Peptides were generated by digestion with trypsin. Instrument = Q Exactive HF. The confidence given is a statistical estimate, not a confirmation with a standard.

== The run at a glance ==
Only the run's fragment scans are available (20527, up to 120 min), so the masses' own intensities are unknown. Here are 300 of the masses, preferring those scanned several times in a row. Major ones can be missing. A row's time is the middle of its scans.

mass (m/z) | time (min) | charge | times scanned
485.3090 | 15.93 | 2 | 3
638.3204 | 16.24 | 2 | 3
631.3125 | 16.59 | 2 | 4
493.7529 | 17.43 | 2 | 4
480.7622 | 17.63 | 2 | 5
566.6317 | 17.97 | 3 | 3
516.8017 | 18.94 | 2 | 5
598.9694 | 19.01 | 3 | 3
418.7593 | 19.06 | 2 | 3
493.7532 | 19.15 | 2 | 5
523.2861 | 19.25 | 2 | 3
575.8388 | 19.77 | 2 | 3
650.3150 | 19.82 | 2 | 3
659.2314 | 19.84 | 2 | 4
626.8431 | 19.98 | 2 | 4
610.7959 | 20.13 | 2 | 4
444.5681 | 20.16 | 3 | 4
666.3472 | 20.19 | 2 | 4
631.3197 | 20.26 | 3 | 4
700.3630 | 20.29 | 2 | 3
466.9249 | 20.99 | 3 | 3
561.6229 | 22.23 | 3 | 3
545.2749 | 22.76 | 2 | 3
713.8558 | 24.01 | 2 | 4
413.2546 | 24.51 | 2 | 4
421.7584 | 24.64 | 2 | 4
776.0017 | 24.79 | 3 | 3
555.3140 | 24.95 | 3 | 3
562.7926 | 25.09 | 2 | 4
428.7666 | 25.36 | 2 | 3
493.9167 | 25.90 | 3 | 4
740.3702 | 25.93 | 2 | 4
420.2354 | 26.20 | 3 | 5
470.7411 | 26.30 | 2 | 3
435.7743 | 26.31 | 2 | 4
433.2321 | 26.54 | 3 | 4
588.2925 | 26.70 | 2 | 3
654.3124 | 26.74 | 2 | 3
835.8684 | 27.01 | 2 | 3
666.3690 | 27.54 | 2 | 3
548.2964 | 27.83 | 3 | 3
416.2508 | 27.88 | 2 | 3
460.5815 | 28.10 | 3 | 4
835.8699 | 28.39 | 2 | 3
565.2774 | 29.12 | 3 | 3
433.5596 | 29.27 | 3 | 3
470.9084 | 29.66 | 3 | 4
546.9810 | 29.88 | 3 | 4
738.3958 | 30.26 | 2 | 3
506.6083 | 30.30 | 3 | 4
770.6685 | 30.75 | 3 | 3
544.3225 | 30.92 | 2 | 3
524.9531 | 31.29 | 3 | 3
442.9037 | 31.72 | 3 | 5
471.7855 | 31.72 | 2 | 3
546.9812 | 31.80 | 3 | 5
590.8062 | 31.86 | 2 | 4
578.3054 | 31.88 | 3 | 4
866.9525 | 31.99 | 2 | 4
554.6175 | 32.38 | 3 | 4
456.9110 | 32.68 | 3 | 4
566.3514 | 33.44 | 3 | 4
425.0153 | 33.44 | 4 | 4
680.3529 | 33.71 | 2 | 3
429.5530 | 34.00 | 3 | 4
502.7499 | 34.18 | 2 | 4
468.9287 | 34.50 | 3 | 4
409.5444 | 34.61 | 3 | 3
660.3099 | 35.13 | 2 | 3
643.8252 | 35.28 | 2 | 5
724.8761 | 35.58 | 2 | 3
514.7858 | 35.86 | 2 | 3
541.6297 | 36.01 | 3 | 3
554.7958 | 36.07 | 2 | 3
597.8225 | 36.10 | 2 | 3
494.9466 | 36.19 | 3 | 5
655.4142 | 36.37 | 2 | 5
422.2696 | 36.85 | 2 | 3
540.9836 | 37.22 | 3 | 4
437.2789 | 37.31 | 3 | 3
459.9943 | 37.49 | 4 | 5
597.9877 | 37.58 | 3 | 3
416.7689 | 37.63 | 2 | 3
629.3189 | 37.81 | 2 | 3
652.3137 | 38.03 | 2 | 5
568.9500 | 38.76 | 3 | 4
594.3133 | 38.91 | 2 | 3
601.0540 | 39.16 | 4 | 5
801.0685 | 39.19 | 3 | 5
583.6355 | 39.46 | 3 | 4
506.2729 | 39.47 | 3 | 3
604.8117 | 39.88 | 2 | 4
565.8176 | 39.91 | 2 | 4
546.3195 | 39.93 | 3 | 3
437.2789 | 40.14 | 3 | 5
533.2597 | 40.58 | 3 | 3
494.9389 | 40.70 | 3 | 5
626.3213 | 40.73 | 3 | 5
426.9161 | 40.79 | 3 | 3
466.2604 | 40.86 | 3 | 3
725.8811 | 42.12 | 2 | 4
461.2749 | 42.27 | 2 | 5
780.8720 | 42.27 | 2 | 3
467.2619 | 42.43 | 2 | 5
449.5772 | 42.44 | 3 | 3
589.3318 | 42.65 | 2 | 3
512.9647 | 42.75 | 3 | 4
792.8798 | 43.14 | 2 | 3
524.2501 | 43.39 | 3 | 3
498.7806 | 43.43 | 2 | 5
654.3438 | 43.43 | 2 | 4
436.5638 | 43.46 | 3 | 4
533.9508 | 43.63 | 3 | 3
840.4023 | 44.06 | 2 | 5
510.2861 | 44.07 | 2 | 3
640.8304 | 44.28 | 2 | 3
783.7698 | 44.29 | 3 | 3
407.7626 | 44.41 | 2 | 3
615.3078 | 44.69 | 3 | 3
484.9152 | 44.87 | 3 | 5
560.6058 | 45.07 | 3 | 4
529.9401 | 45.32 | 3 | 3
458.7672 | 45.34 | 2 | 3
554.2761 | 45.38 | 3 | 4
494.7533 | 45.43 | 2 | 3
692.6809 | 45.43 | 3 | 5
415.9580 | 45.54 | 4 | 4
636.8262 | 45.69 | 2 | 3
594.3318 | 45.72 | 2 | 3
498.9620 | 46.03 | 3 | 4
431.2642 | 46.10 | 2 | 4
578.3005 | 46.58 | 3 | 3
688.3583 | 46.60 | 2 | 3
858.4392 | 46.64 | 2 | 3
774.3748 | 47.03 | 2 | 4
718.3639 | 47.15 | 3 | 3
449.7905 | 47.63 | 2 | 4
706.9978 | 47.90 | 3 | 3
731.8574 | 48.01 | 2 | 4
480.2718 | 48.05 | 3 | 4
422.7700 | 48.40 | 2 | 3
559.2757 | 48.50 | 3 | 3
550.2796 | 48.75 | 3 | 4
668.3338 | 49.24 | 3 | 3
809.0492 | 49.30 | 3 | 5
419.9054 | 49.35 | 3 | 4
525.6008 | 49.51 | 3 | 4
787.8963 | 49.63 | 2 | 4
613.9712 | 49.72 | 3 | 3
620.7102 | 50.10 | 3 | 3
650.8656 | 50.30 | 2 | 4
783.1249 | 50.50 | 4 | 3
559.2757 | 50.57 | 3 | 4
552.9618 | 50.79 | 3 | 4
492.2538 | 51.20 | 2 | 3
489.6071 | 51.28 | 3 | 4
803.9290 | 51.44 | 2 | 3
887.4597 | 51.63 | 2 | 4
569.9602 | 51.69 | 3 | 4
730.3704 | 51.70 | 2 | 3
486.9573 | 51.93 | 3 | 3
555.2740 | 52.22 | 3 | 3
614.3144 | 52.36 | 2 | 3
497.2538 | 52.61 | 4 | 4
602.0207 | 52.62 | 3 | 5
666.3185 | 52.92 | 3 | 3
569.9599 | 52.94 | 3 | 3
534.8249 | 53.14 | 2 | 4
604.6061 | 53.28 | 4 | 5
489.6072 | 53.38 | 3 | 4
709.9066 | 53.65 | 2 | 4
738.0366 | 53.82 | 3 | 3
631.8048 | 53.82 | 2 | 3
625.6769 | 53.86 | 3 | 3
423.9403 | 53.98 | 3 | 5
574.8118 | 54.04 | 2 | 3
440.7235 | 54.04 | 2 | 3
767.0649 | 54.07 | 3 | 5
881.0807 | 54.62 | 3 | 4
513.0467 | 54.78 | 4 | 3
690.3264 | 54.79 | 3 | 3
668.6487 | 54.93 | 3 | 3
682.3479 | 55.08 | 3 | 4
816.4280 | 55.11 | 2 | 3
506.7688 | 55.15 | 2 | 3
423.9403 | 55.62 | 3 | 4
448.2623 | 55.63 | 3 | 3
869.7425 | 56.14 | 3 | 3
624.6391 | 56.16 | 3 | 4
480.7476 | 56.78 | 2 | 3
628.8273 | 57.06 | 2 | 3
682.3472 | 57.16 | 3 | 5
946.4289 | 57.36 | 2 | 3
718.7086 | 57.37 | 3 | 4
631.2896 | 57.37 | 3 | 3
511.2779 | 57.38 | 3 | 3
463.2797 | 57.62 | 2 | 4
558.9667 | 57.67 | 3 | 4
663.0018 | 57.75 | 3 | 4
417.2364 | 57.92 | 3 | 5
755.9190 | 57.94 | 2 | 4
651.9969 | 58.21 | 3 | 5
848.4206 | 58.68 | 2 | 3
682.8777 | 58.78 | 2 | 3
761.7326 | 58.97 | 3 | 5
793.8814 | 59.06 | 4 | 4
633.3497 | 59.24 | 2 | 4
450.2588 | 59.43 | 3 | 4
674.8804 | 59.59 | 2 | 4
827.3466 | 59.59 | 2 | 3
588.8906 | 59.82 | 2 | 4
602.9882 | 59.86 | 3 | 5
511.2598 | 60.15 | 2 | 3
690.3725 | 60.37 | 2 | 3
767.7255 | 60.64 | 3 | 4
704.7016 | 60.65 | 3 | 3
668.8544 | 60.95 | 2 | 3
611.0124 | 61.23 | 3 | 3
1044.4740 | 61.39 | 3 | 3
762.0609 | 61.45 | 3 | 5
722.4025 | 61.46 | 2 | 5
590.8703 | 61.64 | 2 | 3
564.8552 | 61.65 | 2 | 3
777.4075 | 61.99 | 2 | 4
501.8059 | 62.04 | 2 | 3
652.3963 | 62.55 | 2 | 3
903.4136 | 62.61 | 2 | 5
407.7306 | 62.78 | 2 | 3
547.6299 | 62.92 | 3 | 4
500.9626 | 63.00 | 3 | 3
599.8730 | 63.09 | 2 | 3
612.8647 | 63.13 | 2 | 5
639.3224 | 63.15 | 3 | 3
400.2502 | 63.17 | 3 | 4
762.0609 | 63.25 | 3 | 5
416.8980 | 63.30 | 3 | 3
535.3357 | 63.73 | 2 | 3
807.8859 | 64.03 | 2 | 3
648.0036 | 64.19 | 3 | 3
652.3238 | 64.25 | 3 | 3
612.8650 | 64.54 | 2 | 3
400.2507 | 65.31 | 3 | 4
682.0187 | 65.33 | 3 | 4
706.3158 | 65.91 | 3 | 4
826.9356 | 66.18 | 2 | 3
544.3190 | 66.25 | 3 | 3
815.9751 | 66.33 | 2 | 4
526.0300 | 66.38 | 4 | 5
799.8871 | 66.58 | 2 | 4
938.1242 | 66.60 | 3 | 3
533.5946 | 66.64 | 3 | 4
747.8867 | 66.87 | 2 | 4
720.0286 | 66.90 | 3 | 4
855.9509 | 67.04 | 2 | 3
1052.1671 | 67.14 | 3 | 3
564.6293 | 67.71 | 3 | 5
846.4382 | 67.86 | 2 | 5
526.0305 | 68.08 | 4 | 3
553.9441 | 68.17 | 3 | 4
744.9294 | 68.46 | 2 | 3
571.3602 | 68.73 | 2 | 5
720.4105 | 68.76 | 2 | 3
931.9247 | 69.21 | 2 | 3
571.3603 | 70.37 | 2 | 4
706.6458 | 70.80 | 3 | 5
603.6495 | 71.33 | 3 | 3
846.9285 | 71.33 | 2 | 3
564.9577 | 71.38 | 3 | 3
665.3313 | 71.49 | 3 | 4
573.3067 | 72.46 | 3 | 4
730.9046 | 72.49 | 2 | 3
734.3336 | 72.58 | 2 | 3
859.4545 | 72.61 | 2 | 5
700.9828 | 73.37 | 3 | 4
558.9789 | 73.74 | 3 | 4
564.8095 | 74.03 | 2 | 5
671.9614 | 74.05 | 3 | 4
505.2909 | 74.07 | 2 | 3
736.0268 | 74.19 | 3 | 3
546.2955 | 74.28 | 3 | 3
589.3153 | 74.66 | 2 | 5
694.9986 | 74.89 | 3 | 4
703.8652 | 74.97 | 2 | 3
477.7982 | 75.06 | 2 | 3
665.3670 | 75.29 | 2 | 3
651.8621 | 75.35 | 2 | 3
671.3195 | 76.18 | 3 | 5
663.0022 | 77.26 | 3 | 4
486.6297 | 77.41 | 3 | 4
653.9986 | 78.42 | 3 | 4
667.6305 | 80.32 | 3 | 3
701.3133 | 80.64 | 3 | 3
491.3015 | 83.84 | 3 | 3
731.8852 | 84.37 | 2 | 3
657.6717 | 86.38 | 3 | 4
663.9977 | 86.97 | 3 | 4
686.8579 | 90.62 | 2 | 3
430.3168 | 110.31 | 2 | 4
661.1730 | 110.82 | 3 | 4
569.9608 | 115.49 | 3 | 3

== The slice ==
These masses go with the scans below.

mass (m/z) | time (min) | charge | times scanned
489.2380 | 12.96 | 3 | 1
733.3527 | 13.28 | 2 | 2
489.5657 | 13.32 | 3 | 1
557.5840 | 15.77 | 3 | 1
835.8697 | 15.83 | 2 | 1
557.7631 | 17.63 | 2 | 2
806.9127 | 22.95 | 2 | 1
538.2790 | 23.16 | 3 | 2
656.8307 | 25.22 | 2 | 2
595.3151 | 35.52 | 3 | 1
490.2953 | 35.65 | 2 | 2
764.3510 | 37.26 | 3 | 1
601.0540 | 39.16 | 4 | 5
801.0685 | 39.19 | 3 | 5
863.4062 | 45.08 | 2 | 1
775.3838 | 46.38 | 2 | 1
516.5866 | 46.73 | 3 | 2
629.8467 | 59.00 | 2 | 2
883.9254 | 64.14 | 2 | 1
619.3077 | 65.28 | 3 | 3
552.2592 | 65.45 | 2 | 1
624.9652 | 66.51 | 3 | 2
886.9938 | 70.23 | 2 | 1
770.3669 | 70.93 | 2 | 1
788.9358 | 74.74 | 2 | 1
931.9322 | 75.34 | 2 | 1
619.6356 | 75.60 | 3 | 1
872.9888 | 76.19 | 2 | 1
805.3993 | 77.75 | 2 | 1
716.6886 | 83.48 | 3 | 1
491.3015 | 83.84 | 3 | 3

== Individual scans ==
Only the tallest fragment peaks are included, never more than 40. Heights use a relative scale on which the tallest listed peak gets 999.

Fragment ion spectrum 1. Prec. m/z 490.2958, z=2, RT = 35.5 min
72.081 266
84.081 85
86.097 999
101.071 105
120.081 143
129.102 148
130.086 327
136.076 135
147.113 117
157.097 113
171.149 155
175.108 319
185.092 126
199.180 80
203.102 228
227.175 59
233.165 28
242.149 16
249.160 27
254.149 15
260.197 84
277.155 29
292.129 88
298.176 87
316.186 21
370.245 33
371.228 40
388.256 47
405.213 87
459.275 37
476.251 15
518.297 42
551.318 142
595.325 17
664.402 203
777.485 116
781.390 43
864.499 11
Best candidate: TTILYQIK
Posterior probability: 0.99
Explained peaks:
y1 +K	147.113
y2 +I	260.197
y3 +Q	388.256
y4 +Y	551.318
y5 +L	664.402
y6 +I	777.485
b2 +TT	203.102
b3 +I	316.186
y1-H2O	129.102
y1-NH3	130.086
y3-H2O	370.245
y3-NH3	371.228
b2-H2O	185.092
b3-H2O	298.176
a2	175.108
IL-CO internal	199.180
IL internal	227.175
QI internal	242.149
LY-CO internal	249.160
LY internal	277.155
YQ internal	292.129
LYQ internal	405.213
ILYQ internal	518.297
immonium K-NH3	84.081
immonium L/I	86.097
immonium Q	101.071
immonium Y	136.076

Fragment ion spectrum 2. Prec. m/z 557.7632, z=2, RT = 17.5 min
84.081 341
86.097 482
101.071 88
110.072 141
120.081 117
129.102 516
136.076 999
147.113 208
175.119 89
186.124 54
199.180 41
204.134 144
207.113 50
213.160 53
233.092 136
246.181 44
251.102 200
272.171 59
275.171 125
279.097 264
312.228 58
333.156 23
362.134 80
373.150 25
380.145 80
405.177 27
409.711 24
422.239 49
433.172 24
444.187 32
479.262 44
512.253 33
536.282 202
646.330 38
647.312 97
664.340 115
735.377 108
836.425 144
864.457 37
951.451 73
Best candidate: YDTAQGGFAGK
Posterior probability: 0.99
Explained peaks:
y1 +K	147.113
y2 +G	204.134
y3 +A	275.171
y4 +F	422.239
y5 +G	479.262
y6 +G	536.282
y7 +Q	664.340
y8 +A	735.377
y9 +T	836.425
y10 +D	951.451
b2 +YD	279.097
b3 +T	380.145
y1-H2O	129.102
y2-H2O	186.124
y7-NH3	647.312
y9-H2O++	409.711
b3-H2O	362.134
b4-H2O	433.172
a2	251.102
GGFA internal	333.156
immonium K-NH3	84.081
immonium Q	101.071
immonium F	120.081
immonium Y	136.076

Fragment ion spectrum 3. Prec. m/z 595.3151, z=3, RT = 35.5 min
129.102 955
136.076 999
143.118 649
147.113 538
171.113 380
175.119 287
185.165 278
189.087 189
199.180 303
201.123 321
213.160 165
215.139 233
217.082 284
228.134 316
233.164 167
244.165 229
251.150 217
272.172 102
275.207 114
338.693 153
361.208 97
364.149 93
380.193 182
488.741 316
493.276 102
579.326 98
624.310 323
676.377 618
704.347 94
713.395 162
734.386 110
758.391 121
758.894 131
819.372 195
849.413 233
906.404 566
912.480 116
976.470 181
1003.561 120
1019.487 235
Best candidate: IHELLESLDADC(+57.02)IKK
Posterior probability: 0.99
Explained peaks:
y1 +K	147.113
y2 +K	275.207
y6	734.386
y7 +D	849.413
b2 +IH	251.150
b3 +E	380.193
b4 +L	493.276
y1-H2O	129.102
y13-H2O++	758.391
y13-H2O++ isotope	758.894

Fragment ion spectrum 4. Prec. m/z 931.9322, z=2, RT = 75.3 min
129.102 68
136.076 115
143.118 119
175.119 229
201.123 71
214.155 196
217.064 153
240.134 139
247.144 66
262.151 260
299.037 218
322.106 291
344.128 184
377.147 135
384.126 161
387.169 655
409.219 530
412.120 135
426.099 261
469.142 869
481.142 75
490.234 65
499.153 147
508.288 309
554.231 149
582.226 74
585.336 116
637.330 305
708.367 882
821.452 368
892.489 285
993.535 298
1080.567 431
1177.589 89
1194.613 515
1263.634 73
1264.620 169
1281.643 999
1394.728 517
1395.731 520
Best candidate: AVC(+47.98)M(+15.99)ISNSTAIAEVFSR
Posterior probability: 0.85
Explained peaks:
y1 +R	175.119
y2 +S	262.151
y3 +F	409.219
y4 +V	508.288
y5 +E	637.330
y6 +A	708.367
y7 +I	821.452
y8 +A	892.489
y9 +T	993.535
y10 +S	1080.567
y11 +N	1194.613
y12 +S	1281.643
y13 +I	1394.728
b3 +AVC(+47.98)	322.106
b4 +M(+15.99)	469.142
b5 +I	582.226
y11-NH3	1177.589
y12-H2O	1263.634
y12-NH3	1264.620
a2	143.118
a5	554.231
IS internal	201.123
VF internal	247.144
C(+47.98)M(+15.99) internal	299.037
C(+47.98)M(+15.99)I internal	412.120
C(+47.98)M(+15.99)IS internal	499.153
y13 isotope	1395.731

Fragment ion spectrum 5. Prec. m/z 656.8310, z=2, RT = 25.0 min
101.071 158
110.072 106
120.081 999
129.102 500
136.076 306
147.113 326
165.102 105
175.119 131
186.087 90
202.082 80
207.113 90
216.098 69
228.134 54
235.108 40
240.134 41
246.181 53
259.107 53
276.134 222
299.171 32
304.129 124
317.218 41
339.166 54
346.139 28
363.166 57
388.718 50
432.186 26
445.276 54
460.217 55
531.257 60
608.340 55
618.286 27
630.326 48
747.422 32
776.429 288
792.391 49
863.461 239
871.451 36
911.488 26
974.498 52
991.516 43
Best candidate: SSFQSPAYQAVK
Posterior probability: 0.99
Explained peaks:
y1 +K	147.113
y2 +V	246.181
y3 +A	317.218
y4 +Q	445.276
y5 +Y	608.340
y7 +PA	776.429
y7++	388.718
y8 +S	863.461
y9 +Q	991.516
y1-H2O	129.102
y9-NH3	974.498
b3-H2O	304.129
b4-H2O	432.186
SF-CO internal	207.113
QS internal	216.098
SF internal	235.108
FQ internal	276.134
QAV internal	299.171
SFQ internal	363.166
FQSP internal	460.217
PAYQA internal	531.257
PAYQAV internal	630.326
immonium Q	101.071
immonium F	120.081
immonium Y	136.076

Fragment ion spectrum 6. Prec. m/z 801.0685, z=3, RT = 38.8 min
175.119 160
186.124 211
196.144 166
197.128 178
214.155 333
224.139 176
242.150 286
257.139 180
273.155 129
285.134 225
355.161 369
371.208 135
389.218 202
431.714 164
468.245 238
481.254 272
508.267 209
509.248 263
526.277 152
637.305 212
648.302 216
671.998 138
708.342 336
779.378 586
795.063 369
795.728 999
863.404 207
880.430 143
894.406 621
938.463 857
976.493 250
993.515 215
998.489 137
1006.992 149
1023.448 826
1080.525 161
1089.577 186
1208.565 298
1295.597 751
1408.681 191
Best candidate: QLFHPEQLISGKEDAANNYAR
Posterior probability: 0.99
Explained peaks:
y1 +R	175.119
y5	637.305
y6 +A	708.342
y7 +A	779.378
y8 +D	894.406
y9 +E	1023.448
y11 +GK	1208.565
y12 +S	1295.597
y12++	648.302
y13 +I	1408.681
y17++	938.463
y18++ +H	1006.992
y19++ +F	1080.525
b2 +QL	242.150
b3 +F	389.218
b4 +H	526.277
b7 +PEQ	880.430
b8 +L	993.515
b2-H2O	224.139
b3-H2O	371.208
b4-H2O	508.267
b4-NH3	509.248
b7-NH3	863.404
b7-H2O++	431.714
b8-NH3	976.493
b9-NH3	1089.577
a2	214.155
parent-H2O+++	795.063
GK internal	186.124
FH-CO internal	257.139
SGK internal	273.155
FH internal	285.134
PEQ internal	355.161
PEQL internal	468.245

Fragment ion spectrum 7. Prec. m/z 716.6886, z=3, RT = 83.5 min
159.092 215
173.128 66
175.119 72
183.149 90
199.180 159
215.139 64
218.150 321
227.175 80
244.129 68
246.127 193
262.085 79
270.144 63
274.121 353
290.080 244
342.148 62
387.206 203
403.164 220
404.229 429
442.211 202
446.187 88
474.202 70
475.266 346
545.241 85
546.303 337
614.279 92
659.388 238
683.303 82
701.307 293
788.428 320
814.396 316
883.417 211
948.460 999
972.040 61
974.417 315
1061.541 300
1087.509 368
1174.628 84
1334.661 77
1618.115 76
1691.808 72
Best candidate: DKDSPASIC(+57.02)LIC(+57.02)EIAAWAK
Posterior probability: 0.99
Explained peaks:
y2 +AK	218.150
y3 +W	404.229
y4 +A	475.266
y5 +A	546.303
y6 +I	659.388
y7 +E	788.428
y8 +C(+57.02)	948.460
y9 +I	1061.541
y10 +L	1174.628
y11 +C(+57.02)	1334.661
b2 +DK	244.129
b4 +DS	446.187
b6 +PA	614.279
b7 +S	701.307
b8 +I	814.396
b9 +C(+57.02)	974.417
b10 +L	1087.509
y3-NH3	387.206
b7-H2O	683.303
LI-CO internal	199.180
LI internal	227.175
IC(+57.02)-CO internal	246.127
C(+57.02)E-CO internal	262.085
IC(+57.02) internal	274.121
C(+57.02)E internal	290.080
IC(+57.02)E internal	403.164
C(+57.02)EIA internal	474.202
immonium W	159.092

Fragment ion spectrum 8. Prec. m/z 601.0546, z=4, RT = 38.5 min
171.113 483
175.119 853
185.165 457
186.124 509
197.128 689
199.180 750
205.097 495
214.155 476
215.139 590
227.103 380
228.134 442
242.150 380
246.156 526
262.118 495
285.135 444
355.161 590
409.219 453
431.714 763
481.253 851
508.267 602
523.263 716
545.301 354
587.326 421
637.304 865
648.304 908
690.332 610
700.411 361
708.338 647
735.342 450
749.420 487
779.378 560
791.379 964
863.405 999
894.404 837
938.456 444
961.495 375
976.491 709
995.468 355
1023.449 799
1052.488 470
Same neutral mass as scan 6, at another charge and at about the same time. The peaks in common include scan 6's y1, y5, y6, y7, y8, y9, y12++ and y17++.
Best candidate: QLFHPEQLISGKEDAANNYAR
Posterior probability: 0.99
Explained peaks:
y1 +R	175.119
y2 +A	246.156
y3 +Y	409.219
y4 +N	523.263
y5 +N	637.304
y6 +A	708.338
y7 +A	779.378
y8 +D	894.404
y9 +E	1023.449
y12++ +SGK	648.304
y17++	938.456
b2 +QL	242.150
b4-H2O	508.267
b6-NH3	735.342
b7-NH3	863.405
b7-H2O++	431.714
b8-NH3	976.491
a2	214.155
GK internal	186.124
PE internal	227.103
FH internal	285.135
PEQ internal	355.161

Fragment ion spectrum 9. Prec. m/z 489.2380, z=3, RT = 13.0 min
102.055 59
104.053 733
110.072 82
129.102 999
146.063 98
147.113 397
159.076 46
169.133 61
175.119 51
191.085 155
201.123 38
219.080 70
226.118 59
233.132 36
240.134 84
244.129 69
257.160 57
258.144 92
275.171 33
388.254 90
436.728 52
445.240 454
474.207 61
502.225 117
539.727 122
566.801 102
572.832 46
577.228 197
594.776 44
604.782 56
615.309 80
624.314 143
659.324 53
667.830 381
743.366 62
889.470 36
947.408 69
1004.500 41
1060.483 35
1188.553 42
Best candidate: MSDKDTREDIQK
Posterior probability: 0.99
Explained peaks:
y1 +K	147.113
y2 +Q	275.171
y3 +I	388.254
y7	889.470
y7++	445.240
y8 +D	1004.500
y9++ +K	566.801
y10++ +D	624.314
y11++ +S	667.830
b2 +MS	219.080
b5 +DKD	577.228
b9++	539.727
y1-H2O	129.102
y2-H2O	257.160
y2-NH3	258.144
y7-NH3++	436.728
a2	191.085
DK internal	244.129
DTRE internal	502.225
immonium E	102.055
immonium M	104.053

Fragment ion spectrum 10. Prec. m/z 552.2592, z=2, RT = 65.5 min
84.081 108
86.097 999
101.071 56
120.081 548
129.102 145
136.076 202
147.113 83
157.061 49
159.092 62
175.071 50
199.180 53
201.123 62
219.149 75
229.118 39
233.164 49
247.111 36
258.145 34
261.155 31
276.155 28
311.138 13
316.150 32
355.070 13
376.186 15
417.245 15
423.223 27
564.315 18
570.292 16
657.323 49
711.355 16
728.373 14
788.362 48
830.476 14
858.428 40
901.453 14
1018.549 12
Best candidate: not identified

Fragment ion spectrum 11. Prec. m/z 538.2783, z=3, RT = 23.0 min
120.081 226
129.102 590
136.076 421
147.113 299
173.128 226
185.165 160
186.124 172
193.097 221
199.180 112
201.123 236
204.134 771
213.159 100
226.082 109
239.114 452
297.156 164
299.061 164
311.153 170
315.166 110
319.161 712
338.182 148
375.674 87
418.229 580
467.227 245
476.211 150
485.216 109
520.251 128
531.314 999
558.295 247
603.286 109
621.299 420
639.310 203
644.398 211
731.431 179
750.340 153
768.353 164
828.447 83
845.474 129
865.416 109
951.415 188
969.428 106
Best candidate: HTVEATENSIIVDGK
Posterior probability: 0.99
Explained peaks:
y1 +K	147.113
y2 +G	204.134
y3 +D	319.161
y4 +V	418.229
y5 +I	531.314
y6 +I	644.398
y7 +S	731.431
y8 +N	845.474
b2 +HT	239.114
b3 +V	338.182
b4 +E	467.227
b6 +AT	639.310
b7 +E	768.353
b9 +NS	969.428
b9++	485.216
y1-H2O	129.102
y2-H2O	186.124
y8-NH3	828.447
b5-H2O	520.251
b6-H2O	621.299
b6-H2O++	311.153
b7-H2O	750.340
b7-H2O++	375.674
b9-H2O	951.415
b9-H2O++	476.211
TV-CO internal	173.128
IV-CO internal	185.165
TV internal	201.123
IV internal	213.159
NSI-H2O internal	297.156
NSI internal	315.166

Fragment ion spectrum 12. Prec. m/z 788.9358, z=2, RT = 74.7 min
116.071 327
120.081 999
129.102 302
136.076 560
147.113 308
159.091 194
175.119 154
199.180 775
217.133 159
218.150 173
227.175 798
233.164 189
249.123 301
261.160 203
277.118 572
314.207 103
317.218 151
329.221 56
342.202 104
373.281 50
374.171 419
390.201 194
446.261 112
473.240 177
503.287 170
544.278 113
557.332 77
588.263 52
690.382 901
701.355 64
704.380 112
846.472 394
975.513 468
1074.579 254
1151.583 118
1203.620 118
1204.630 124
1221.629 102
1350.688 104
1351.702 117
Best candidate: ILFEVEGVPFDIAK
Posterior probability: 0.99
Explained peaks:
y1 +K	147.113
y2 +A	218.150
y4 +DI	446.261
y6 +PF	690.382
y8 +GV	846.472
y9 +E	975.513
y10 +V	1074.579
y11 +E	1203.620
y12 +F	1350.688
b2 +IL	227.175
b4 +FE	503.287
y1-H2O	129.102
y3-NH3	314.207
a2	199.180
LF-CO internal	233.164
FE-CO internal	249.123
LF internal	261.160
FE internal	277.118
LFE internal	390.201
PFDI internal	473.240
PFDIA internal	544.278
immonium F	120.081
y11 isotope	1204.630
y12 isotope	1351.702

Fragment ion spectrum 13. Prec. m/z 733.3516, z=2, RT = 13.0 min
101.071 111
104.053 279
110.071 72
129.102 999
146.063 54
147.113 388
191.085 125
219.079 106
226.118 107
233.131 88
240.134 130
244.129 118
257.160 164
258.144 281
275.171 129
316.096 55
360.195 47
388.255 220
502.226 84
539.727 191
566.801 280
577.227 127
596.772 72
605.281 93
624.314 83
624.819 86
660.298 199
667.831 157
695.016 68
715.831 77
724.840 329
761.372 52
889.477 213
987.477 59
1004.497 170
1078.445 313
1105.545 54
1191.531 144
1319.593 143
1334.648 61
Same neutral mass as scan 9, in a different charge state and at about the same time. Shared peaks include scan 9's y1, y2, y3, y7, y8, y9++, y10++ and y11++.
Best candidate: MSDKDTREDIQK
Posterior probability: 0.99
Explained peaks:
y1 +K	147.113
y2 +Q	275.171
y3 +I	388.255
y7	889.477
y8 +D	1004.497
y9++ +K	566.801
y10++ +D	624.314
y11 +S	1334.648
y11++	667.831
b2 +MS	219.079
b5 +DKD	577.227
b9	1078.445
b9++	539.727
b10 +I	1191.531
b11 +Q	1319.593
b11++	660.298
y1-H2O	129.102
y2-H2O	257.160
y2-NH3	258.144
y8-NH3	987.477
b3-H2O	316.096
a2	191.085
parent-NH3++	724.840
DK internal	244.129
DTRE internal	502.226
immonium Q	101.071
immonium M	104.053
y10++ isotope	624.819

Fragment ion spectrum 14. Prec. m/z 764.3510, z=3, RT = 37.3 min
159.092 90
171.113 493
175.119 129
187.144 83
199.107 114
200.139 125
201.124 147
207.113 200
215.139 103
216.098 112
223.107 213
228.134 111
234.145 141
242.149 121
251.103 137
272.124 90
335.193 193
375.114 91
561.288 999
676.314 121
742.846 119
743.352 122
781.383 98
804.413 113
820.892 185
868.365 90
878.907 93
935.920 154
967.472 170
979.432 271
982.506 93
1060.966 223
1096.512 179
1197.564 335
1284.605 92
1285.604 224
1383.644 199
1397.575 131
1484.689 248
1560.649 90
Best candidate: VAYSDDGVTWTEYKDPETSK
Posterior probability: 0.99
Explained peaks:
y2 +SK	234.145
y3 +T	335.193
y5 +PE	561.288
y6 +D	676.314
y7 +K	804.413
y8 +Y	967.472
y9 +E	1096.512
y10 +T	1197.564
y11 +W	1383.644
y12 +T	1484.689
y12++	742.846
y14++ +GV	820.892
y16++ +DD	935.920
y17++ +S	979.432
y18++ +Y	1060.966
b2 +VA	171.113
VT internal	201.124
YS-CO internal	223.107
YS internal	251.103
DGV internal	272.124
SDDG internal	375.114
y12++ isotope	743.352

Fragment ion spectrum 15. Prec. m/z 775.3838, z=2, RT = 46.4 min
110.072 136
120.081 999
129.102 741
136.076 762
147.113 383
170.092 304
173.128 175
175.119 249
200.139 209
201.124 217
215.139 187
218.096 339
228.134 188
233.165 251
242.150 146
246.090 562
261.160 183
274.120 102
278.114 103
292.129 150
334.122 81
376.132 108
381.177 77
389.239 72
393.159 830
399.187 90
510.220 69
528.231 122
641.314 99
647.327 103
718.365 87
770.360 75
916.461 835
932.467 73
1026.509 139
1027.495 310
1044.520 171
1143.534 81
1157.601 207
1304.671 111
Best candidate: NMFIQPTAEELEK
Posterior probability: 0.99
Explained peaks:
y1 +K	147.113
y3 +LE	389.239
y5 +EE	647.327
y6 +A	718.365
y8 +PT	916.461
y9 +Q	1044.520
y10 +I	1157.601
y11 +F	1304.671
b2 +NM	246.090
b3 +F	393.159
y1-H2O	129.102
y9-H2O	1026.509
y9-NH3	1027.495
b3-NH3	376.132
a2	218.096
FI-CO internal	233.165
IQ internal	242.150
FI internal	261.160
PTAE internal	399.187
PTAEE internal	528.231
PTAEEL internal	641.314
immonium F	120.081

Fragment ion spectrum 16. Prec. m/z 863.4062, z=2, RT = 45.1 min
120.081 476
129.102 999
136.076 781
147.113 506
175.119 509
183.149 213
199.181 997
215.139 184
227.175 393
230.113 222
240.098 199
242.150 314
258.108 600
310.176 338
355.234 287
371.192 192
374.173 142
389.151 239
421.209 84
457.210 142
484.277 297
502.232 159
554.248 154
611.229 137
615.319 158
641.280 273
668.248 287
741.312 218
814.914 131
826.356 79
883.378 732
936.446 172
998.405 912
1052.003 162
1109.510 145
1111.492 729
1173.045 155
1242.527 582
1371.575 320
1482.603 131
Best candidate: LLQEMIDGNASDEYK
Posterior probability: 0.99
Explained peaks:
y1 +K	147.113
y2 +Y	310.176
y4 +DE	554.248
y5 +S	641.280
y7 +NA	826.356
y8 +G	883.378
y9 +D	998.405
y10 +I	1111.492
y11 +M	1242.527
y12 +E	1371.575
b2 +LL	227.175
b3 +Q	355.234
b4 +E	484.277
b5 +M	615.319
y1-H2O	129.102
y3-H2O	421.209
y13-NH3	1482.603
y13-H2O++	741.312
a2	199.181
QE-CO internal	230.113
QE-H2O internal	240.098
LQ internal	242.150
QE internal	258.108
LQE internal	371.192
EMI internal	374.173
QEM internal	389.151
LQEM internal	502.232
immonium Y	136.076

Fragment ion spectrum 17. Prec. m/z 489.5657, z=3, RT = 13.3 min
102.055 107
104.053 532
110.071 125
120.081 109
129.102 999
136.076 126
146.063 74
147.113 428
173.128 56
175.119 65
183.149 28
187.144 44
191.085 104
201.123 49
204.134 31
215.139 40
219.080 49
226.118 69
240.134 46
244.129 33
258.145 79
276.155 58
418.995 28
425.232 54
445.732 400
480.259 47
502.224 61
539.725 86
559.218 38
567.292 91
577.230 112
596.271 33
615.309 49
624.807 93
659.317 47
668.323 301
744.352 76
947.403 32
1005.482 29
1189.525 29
Relative to scan 9, this peptide measures about 0.98 Da heavier. Shared peaks include scan 9's b2, b5, b9++ and y1. Moved by the same mass, divided by the ion's charge: that scan's y2 to 276.155, y7++ to 445.732, y8 to 1005.482, y9++ to 567.292, y10++ to 624.807.
Best candidate: MSDKDTREDIQ(+0.98)K
Posterior probability: 0.99
Explained peaks:
y1 +K	147.113
y2 +Q(+0.98)	276.155
y7++	445.732
y8 +D	1005.482
y9++ +K	567.292
y10++ +D	624.807
y11++ +S	668.323
b2 +MS	219.080
b5 +DKD	577.230
b9++	539.725
b10++ +I	596.271
y1-H2O	129.102
y2-H2O	258.145
y11-H2O++	659.317
b5-H2O	559.218
a2	191.085
DK internal	244.129
DTRE internal	502.224
immonium E	102.055
immonium M	104.053

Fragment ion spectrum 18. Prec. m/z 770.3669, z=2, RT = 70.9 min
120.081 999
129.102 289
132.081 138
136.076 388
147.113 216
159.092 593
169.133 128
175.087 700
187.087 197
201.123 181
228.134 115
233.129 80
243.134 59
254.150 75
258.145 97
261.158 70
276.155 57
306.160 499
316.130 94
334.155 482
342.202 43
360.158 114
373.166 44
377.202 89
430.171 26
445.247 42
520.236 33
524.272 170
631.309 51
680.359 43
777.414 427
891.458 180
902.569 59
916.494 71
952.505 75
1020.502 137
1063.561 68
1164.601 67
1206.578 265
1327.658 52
Best candidate: FWWENPGVFTEK
Posterior probability: 0.99
Explained peaks:
y1 +K	147.113
y2 +E	276.155
y3 +T	377.202
y4 +F	524.272
y6 +GV	680.359
y7 +P	777.414
y8 +N	891.458
y9 +E	1020.502
y10 +W	1206.578
b2 +FW	334.155
b3 +W	520.236
y1-H2O	129.102
y2-H2O	258.145
a2	306.160
PGV internal	254.150
WE internal	316.130
WW internal	373.166
WEN internal	430.171
PGVFTE internal	631.309
immonium F	120.081
immonium W	159.092

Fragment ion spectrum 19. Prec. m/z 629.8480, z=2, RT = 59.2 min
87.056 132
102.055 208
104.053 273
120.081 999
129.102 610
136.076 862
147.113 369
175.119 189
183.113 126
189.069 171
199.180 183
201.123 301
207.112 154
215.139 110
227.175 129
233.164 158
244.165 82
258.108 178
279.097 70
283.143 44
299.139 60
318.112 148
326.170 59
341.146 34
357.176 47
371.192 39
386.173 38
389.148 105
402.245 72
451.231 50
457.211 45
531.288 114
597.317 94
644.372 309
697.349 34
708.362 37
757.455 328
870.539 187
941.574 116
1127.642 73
Best candidate: MGEALLLENLR
Posterior probability: 0.99
Explained peaks:
y1 +R	175.119
y3 +NL	402.245
y4 +E	531.288
y5 +L	644.372
y6 +L	757.455
y7 +L	870.539
y8 +A	941.574
y10 +GE	1127.642
b2 +MG	189.069
b3 +E	318.112
b4 +A	389.148
GEA internal	258.108
LEN internal	357.176
GEAL internal	371.192
immonium N	87.056
immonium E	102.055
immonium M	104.053

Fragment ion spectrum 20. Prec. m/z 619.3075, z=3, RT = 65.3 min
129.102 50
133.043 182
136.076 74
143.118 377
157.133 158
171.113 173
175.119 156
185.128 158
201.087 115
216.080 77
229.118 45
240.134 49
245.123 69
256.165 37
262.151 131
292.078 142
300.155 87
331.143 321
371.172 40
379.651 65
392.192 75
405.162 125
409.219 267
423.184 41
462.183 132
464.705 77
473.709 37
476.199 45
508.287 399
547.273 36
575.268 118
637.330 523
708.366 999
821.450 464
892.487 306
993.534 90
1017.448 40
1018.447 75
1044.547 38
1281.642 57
Compared with scan 4, this peptide measures about 6.95 Da lighter. The peaks in common include scan 4's y3, y4, y5, y6, y7, y8, y9 and y12. Shifted by that mass: that scan's b4 to 462.183, b5 to 575.268.
Best candidate: AVC(+57.02)MISNSTAIAEVFSR
Posterior probability: 0.99
Explained peaks:
y1 +R	175.119
y2 +S	262.151
y3 +F	409.219
y4 +V	508.287
y5 +E	637.330
y6 +A	708.366
y7 +I	821.450
y8 +A	892.487
y9 +T	993.534
y12 +SNS	1281.642
b2 +AV	171.113
b3 +C(+57.02)	331.143
b4 +M	462.183
b5 +I	575.268
y2-NH3	245.123
y3-NH3	392.192
b10-H2O	1017.448
a2	143.118
a5	547.273
AI-CO internal	157.133
AI internal	185.128
AE internal	201.087
EV internal	229.118
AIA internal	256.165
C(+57.02)M internal	292.078
AEV internal	300.155
C(+57.02)MI internal	405.162
immonium C(cam)	133.043

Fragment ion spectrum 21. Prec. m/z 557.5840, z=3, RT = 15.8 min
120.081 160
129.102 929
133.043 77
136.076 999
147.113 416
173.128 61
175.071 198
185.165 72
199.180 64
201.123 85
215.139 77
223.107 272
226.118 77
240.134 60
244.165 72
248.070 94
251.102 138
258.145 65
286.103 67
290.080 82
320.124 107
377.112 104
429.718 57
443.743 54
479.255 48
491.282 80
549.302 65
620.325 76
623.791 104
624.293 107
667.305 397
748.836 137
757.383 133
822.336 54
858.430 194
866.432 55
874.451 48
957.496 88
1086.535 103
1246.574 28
Best candidate: SSYSC(+57.02)EVTHEGSTVK
Posterior probability: 0.99
Explained peaks:
y1 +K	147.113
y5	491.282
y6 +E	620.325
y7 +H	757.383
y8 +T	858.430
y8++	429.718
y9 +V	957.496
y9++	479.255
y10 +E	1086.535
y11 +C(+57.02)	1246.574
y11++	623.791
y12++ +S	667.305
y13++ +Y	748.836
b2 +SS	175.071
y1-H2O	129.102
b3-H2O	320.124
VT-CO internal	173.128
VT internal	201.123
SY-CO internal	223.107
SC(+57.02) internal	248.070
SY internal	251.102
C(+57.02)E internal	290.080
SC(+57.02)E internal	377.112
immonium C(cam)	133.043
immonium Y	136.076
y11++ isotope	624.293

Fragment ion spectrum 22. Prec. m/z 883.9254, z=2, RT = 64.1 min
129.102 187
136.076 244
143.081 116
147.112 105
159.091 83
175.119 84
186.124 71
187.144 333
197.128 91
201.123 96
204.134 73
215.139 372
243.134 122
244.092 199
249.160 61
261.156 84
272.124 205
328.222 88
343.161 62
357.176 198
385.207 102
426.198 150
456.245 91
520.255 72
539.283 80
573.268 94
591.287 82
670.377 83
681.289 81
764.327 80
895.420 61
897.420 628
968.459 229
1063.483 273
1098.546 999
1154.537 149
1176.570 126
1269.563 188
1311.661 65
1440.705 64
Best candidate: N(+0.98)GAFSLIGGGDSVAC(+57.02)VNK
Posterior probability: 0.85
Explained peaks:
y1 +K	147.112
y2 +N	261.156
y4 +C(+57.02)V	520.255
y11	1063.483
b3 +N(+0.98)GA	244.092
y1-H2O	129.102
b6-H2O	573.268

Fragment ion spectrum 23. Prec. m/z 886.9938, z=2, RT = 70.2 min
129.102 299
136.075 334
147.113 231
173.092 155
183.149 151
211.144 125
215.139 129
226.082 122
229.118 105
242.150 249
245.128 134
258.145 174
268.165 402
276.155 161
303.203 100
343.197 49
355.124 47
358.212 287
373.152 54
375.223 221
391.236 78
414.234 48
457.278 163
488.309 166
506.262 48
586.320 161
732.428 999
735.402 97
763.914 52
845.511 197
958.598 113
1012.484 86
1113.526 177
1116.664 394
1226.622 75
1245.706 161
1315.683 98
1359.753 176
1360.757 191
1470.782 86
Best candidate: ATIQNEGTLIPFLVEK
Posterior probability: 0.99
Explained peaks:
y1 +K	147.113
y2 +E	276.155
y3 +V	375.223
y4 +L	488.309
y6 +PF	732.428
y7 +I	845.511
y8 +L	958.598
y10 +GT	1116.664
y11 +E	1245.706
y12 +N	1359.753
b2 +AT	173.092
b4 +IQ	414.234
y1-H2O	129.102
y2-H2O	258.145
y13-NH3	1470.782
y13-H2O++	735.402
b3-H2O	268.165
IP-CO internal	183.149
IP internal	211.144
TI internal	215.139
VE internal	229.118
IQ internal	242.150
PF internal	245.128
TIQ internal	343.197
IPF internal	358.212
PFLV internal	457.278
PFLVE internal	586.320
y12 isotope	1360.757

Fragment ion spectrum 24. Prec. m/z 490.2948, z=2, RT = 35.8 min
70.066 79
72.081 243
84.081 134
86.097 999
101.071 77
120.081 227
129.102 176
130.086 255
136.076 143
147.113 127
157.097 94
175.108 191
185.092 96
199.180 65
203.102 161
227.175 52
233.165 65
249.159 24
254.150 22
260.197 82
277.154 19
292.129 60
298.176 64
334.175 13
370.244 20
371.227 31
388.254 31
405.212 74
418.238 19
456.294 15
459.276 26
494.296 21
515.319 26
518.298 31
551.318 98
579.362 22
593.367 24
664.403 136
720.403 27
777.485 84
The same precursor as scan 1 and at about the same time. The peaks in common include scan 1's b2, y1, y2, y3, y4, y5 and y6.
Best candidate: TTILYQIK
Posterior probability: 0.99
Explained peaks:
y1 +K	147.113
y2 +I	260.197
y3 +Q	388.254
y4 +Y	551.318
y5 +L	664.403
y6 +I	777.485
b2 +TT	203.102
y1-H2O	129.102
y1-NH3	130.086
y3-H2O	370.244
y3-NH3	371.227
b2-H2O	185.092
b3-H2O	298.176
a2	175.108
IL-CO internal	199.180
IL internal	227.175
LY-CO internal	249.159
LY internal	277.154
YQ internal	292.129
LYQ internal	405.212
ILYQ internal	518.298
immonium K-NH3	84.081
immonium L/I	86.097
immonium Q	101.071
immonium Y	136.076

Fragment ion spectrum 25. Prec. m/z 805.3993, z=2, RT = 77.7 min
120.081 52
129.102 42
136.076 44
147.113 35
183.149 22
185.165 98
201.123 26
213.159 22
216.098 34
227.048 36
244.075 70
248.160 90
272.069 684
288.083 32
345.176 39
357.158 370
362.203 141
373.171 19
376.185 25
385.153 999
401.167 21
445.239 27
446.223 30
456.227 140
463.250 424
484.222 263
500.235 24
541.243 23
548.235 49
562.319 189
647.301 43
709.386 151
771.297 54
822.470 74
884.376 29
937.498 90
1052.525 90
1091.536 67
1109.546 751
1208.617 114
Best candidate: C(+57.02)QLVGDDLFVTNTK
Posterior probability: 0.95
Explained peaks:
y1 +K	147.113
y2 +T	248.160
y3 +N	362.203
y4 +T	463.250
y5 +V	562.319
y6 +F	709.386
y7 +L	822.470
y8 +D	937.498
y9 +D	1052.525
y10 +G	1109.546
y11 +V	1208.617
y1-H2O	129.102
y3-NH3	345.176
y4-H2O	445.239
y4-NH3	446.223
y10-H2O	1091.536
b2-NH3	272.069
b3-NH3	385.153
b4-NH3	484.222
b5-NH3	541.243
b7-NH3	771.297
b8-NH3	884.376
LV-CO internal	185.165
VT internal	201.123
LV internal	213.159
TN internal	216.098
GDD internal	288.083
DLF internal	376.185
GDDL internal	401.167
immonium F	120.081

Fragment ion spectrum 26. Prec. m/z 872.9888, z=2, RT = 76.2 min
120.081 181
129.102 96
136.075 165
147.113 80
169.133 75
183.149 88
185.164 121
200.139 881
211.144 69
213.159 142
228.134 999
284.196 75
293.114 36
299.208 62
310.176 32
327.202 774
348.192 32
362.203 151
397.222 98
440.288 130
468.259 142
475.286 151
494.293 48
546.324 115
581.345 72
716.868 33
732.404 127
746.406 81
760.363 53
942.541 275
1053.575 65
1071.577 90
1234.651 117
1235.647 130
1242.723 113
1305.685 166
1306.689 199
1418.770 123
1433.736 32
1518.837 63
Best candidate: NIVLAYEPIWAIGTGK
Posterior probability: 0.99
Explained peaks:
y1 +K	147.113
y4 +GTG	362.203
y5 +I	475.286
y6 +A	546.324
y7 +W	732.404
y9 +PI	942.541
y10 +E	1071.577
y11 +Y	1234.651
y12 +A	1305.685
y13 +L	1418.770
b2 +NI	228.134
b3 +V	327.202
b4 +L	440.288
y1-H2O	129.102
y10-H2O	1053.575
b3-NH3	310.176
b5-NH3	494.293
a2	200.139
a3	299.208
PI-CO internal	183.149
IV-CO internal	185.164
PI internal	211.144
IV internal	213.159
VLA internal	284.196
YE internal	293.114
LAY internal	348.192
PIW internal	397.222
PIWA internal	468.259
PIWAI internal	581.345
immonium Y	136.075
y11 isotope	1235.647
y12 isotope	1306.689

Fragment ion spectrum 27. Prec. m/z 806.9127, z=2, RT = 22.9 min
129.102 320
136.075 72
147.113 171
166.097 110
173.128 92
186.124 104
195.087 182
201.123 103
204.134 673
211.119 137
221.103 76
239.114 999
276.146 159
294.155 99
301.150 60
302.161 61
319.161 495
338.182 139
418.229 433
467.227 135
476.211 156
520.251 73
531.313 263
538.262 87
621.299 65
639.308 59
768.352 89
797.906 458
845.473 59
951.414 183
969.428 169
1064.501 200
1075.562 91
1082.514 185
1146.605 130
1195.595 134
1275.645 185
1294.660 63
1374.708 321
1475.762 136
The same neutral mass as scan 11, at another charge and at about the same time. The peaks in common include scan 11's b7, b9, y1, y2, y3, y4, y5 and y8.
Best candidate: HTVEATENSIIVDGK
Posterior probability: 0.99
Explained peaks:
y1 +K	147.113
y2 +G	204.134
y3 +D	319.161
y4 +V	418.229
y5 +I	531.313
y8 +NSI	845.473
y10 +TE	1075.562
y11 +A	1146.605
y12 +E	1275.645
y13 +V	1374.708
y14 +T	1475.762
b2 +HT	239.114
b3 +V	338.182
b4 +E	467.227
b5 +A	538.262
b6 +T	639.308
b7 +E	768.352
b9 +NS	969.428
b10 +I	1082.514
b11 +I	1195.595
b12 +V	1294.660
y1-H2O	129.102
y2-H2O	186.124
y3-H2O	301.150
b2-H2O	221.103
b5-H2O	520.251
b6-H2O	621.299
b9-H2O	951.414
b9-H2O++	476.211
b10-H2O	1064.501
a2	211.119
parent-H2O++	797.906
TV-CO internal	173.128
TV internal	201.123

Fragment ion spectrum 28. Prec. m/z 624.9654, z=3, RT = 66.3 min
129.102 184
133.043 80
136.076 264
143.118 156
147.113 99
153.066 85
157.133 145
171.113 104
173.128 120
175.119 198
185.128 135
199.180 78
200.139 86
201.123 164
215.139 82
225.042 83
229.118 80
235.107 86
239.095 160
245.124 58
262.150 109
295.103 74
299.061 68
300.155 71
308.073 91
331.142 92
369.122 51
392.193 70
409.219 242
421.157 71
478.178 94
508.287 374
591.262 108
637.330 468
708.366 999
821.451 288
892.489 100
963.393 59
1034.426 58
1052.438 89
Relative to scan 4, this peptide measures about 10.02 Da heavier. Recurring here: scan 4's y1, y2, y3, y4, y5, y6, y7 and y8.
Best candidate: AVC(+57.02)M(+15.99)ISN(+0.98)STAIAEVFSR
Posterior probability: 0.95
Explained peaks:
y1 +R	175.119
y2 +S	262.150
y3 +F	409.219
y4 +V	508.287
y5 +E	637.330
y6 +A	708.366
y7 +I	821.451
y8 +A	892.489
b2 +AV	171.113
b3 +C(+57.02)	331.142
b4 +M(+15.99)	478.178
b5 +I	591.262
b10	1052.438
y2-NH3	245.124
y3-NH3	392.193
b9-H2O	963.393
b10-H2O	1034.426
a2	143.118
AI-CO internal	157.133
IS-CO internal	173.128
AI internal	185.128
IS internal	201.123
EV internal	229.118
FS internal	235.107
AEV internal	300.155
C(+57.02)M(+15.99) internal	308.073
C(+57.02)M(+15.99)I internal	421.157
immonium C(cam)	133.043

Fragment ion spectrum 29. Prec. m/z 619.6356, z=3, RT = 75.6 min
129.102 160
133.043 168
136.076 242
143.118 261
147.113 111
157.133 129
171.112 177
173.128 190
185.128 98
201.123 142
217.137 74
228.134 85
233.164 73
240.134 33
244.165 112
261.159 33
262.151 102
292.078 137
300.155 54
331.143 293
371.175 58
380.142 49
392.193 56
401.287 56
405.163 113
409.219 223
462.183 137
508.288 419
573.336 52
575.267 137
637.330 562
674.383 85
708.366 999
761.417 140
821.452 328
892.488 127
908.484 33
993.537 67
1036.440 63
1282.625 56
Against scan 20, this peptide measures about 0.98 Da heavier. The peaks in common include scan 20's y2, y3, y4, y5, y6, y7, y8 and y9. Shifted by that mass: that scan's y12 to 1282.625.
Best candidate: AVC(+57.02)MISN(+0.98)STAIAEVFSR
Posterior probability: 0.95
Explained peaks:
y2 +SR	262.151
y3 +F	409.219
y4 +V	508.288
y5 +E	637.330
y6 +A	708.366
y7 +I	821.452
y8 +A	892.488
y9 +T	993.537
y12 +SN(+0.98)S	1282.625
b2 +AV	171.112
b3 +C(+57.02)	331.143
b4 +M	462.183
b5 +I	575.267
b10	1036.440
y3-NH3	392.193
a2	143.118
AI-CO internal	157.133
IS-CO internal	173.128
AI internal	185.128
IS internal	201.123
C(+57.02)M internal	292.078
AEV internal	300.155
C(+57.02)MI internal	405.163
immonium C(cam)	133.043

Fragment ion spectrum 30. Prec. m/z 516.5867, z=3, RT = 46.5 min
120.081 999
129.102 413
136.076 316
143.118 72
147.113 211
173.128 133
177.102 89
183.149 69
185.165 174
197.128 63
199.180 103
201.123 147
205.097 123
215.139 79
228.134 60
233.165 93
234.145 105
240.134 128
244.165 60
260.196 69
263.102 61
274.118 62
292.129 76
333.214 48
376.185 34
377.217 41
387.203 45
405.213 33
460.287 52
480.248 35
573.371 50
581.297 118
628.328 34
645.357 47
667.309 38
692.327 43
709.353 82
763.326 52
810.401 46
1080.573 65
Best candidate: FGSLFDATQTM(+15.99)VSK
Posterior probability: 0.99
Explained peaks:
y1 +K	147.113
y2 +S	234.145
y3 +V	333.214
y4 +M(+15.99)	480.248
y5 +T	581.297
y6 +Q	709.353
y7 +T	810.401
b2 +FG	205.097
b3 +S	292.129
b4 +L	405.213
b6 +FD	667.309
y1-H2O	129.102
y6-CH4SO	645.357
y6-NH3	692.327
b3-H2O	274.118
b4-H2O	387.203
a2	177.102
a4	377.217
SL-CO internal	173.128
SL internal	201.123
FD internal	263.102
LFD internal	376.185
immonium F	120.081

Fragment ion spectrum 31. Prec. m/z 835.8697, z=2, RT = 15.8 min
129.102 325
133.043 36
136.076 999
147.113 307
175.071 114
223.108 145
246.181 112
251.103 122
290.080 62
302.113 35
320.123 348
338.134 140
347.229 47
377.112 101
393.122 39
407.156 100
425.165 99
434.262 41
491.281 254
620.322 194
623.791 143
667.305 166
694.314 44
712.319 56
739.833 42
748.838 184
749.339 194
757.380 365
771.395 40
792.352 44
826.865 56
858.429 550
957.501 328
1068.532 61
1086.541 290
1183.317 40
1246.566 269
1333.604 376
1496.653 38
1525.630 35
The same neutral mass as scan 21, in a different charge state and at about the same time. Shared peaks include scan 21's y7, y8, y9, y10, y11, y11++, y12++ and y13++.
Best candidate: SSYSC(+57.02)EVTHEGSTVK
Posterior probability: 0.99
Explained peaks:
y1 +K	147.113
y2 +V	246.181
y3 +T	347.229
y4 +S	434.262
y5 +G	491.281
y6 +E	620.322
y7 +H	757.380
y8 +T	858.429
y9 +V	957.501
y10 +E	1086.541
y11 +C(+57.02)	1246.566
y11++	623.791
y12 +S	1333.604
y12++	667.305
y13++ +Y	748.838
y14++ +S	792.352
b2 +SS	175.071
b3 +Y	338.134
b4 +S	425.165
y1-H2O	129.102
y10-H2O	1068.532
y13-H2O++	739.833
b3-H2O	320.123
b4-H2O	407.156
parent-H2O++	826.865
SY-CO internal	223.108
SY internal	251.103
C(+57.02)E internal	290.080
SC(+57.02)E internal	377.112
immonium C(cam)	133.043
immonium Y	136.076
y13++ isotope	749.339

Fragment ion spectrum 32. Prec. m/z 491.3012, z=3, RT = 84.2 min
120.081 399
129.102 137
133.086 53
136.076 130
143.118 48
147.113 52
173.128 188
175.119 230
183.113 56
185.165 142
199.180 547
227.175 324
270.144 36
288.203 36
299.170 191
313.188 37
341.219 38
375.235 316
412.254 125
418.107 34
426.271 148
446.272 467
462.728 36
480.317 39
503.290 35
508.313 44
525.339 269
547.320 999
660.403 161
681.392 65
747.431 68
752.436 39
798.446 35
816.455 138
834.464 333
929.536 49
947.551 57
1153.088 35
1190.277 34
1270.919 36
Best candidate: LIAQVISSLTASLR
Posterior probability: 0.99
Explained peaks:
y1 +R	175.119
y2 +L	288.203
y3 +S	375.235
y4 +A	446.272
y5 +T	547.320
y6 +L	660.403
y7 +S	747.431
y8 +S	834.464
y9 +I	947.551
b2 +LI	227.175
b4 +AQ	426.271
b5 +V	525.339
y8-H2O	816.455
y9-H2O	929.536
b5-NH3	508.313
a2	199.180
AQV internal	299.170
IAQ internal	313.188
QVI internal	341.219
IAQV internal	412.254

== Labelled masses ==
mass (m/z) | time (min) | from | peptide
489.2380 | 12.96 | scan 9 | MSDKDTREDIQK
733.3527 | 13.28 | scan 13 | MSDKDTREDIQK
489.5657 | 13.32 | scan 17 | MSDKDTREDIQ(+0.98)K
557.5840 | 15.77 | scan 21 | SSYSC(+57.02)EVTHEGSTVK
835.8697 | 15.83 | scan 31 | SSYSC(+57.02)EVTHEGSTVK
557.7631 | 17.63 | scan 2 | YDTAQGGFAGK
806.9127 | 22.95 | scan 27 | HTVEATENSIIVDGK
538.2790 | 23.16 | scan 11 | HTVEATENSIIVDGK
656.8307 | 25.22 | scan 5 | SSFQSPAYQAVK
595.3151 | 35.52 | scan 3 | IHELLESLDADC(+57.02)IKK
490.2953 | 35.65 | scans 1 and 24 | TTILYQIK
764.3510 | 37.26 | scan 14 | VAYSDDGVTWTEYKDPETSK
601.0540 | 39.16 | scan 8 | QLFHPEQLISGKEDAANNYAR
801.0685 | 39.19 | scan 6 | QLFHPEQLISGKEDAANNYAR
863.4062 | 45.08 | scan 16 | LLQEMIDGNASDEYK
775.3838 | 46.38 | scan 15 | NMFIQPTAEELEK
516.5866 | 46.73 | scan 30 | FGSLFDATQTM(+15.99)VSK
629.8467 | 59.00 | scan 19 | MGEALLLENLR
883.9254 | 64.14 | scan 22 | N(+0.98)GAFSLIGGGDSVAC(+57.02)VNK
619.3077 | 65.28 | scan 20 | AVC(+57.02)MISNSTAIAEVFSR
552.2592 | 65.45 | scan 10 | no label
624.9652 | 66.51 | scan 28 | AVC(+57.02)M(+15.99)ISN(+0.98)STAIAEVFSR
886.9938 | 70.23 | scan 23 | ATIQNEGTLIPFLVEK
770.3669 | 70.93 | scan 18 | FWWENPGVFTEK
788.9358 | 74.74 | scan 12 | ILFEVEGVPFDIAK
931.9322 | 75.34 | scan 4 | AVC(+47.98)M(+15.99)ISNSTAIAEVFSR
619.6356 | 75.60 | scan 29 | AVC(+57.02)MISN(+0.98)STAIAEVFSR
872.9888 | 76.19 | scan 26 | NIVLAYEPIWAIGTGK
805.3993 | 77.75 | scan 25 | C(+57.02)QLVGDDLFVTNTK
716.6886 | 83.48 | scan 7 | DKDSPASIC(+57.02)LIC(+57.02)EIAAWAK
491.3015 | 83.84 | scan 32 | LIAQVISSLTASLR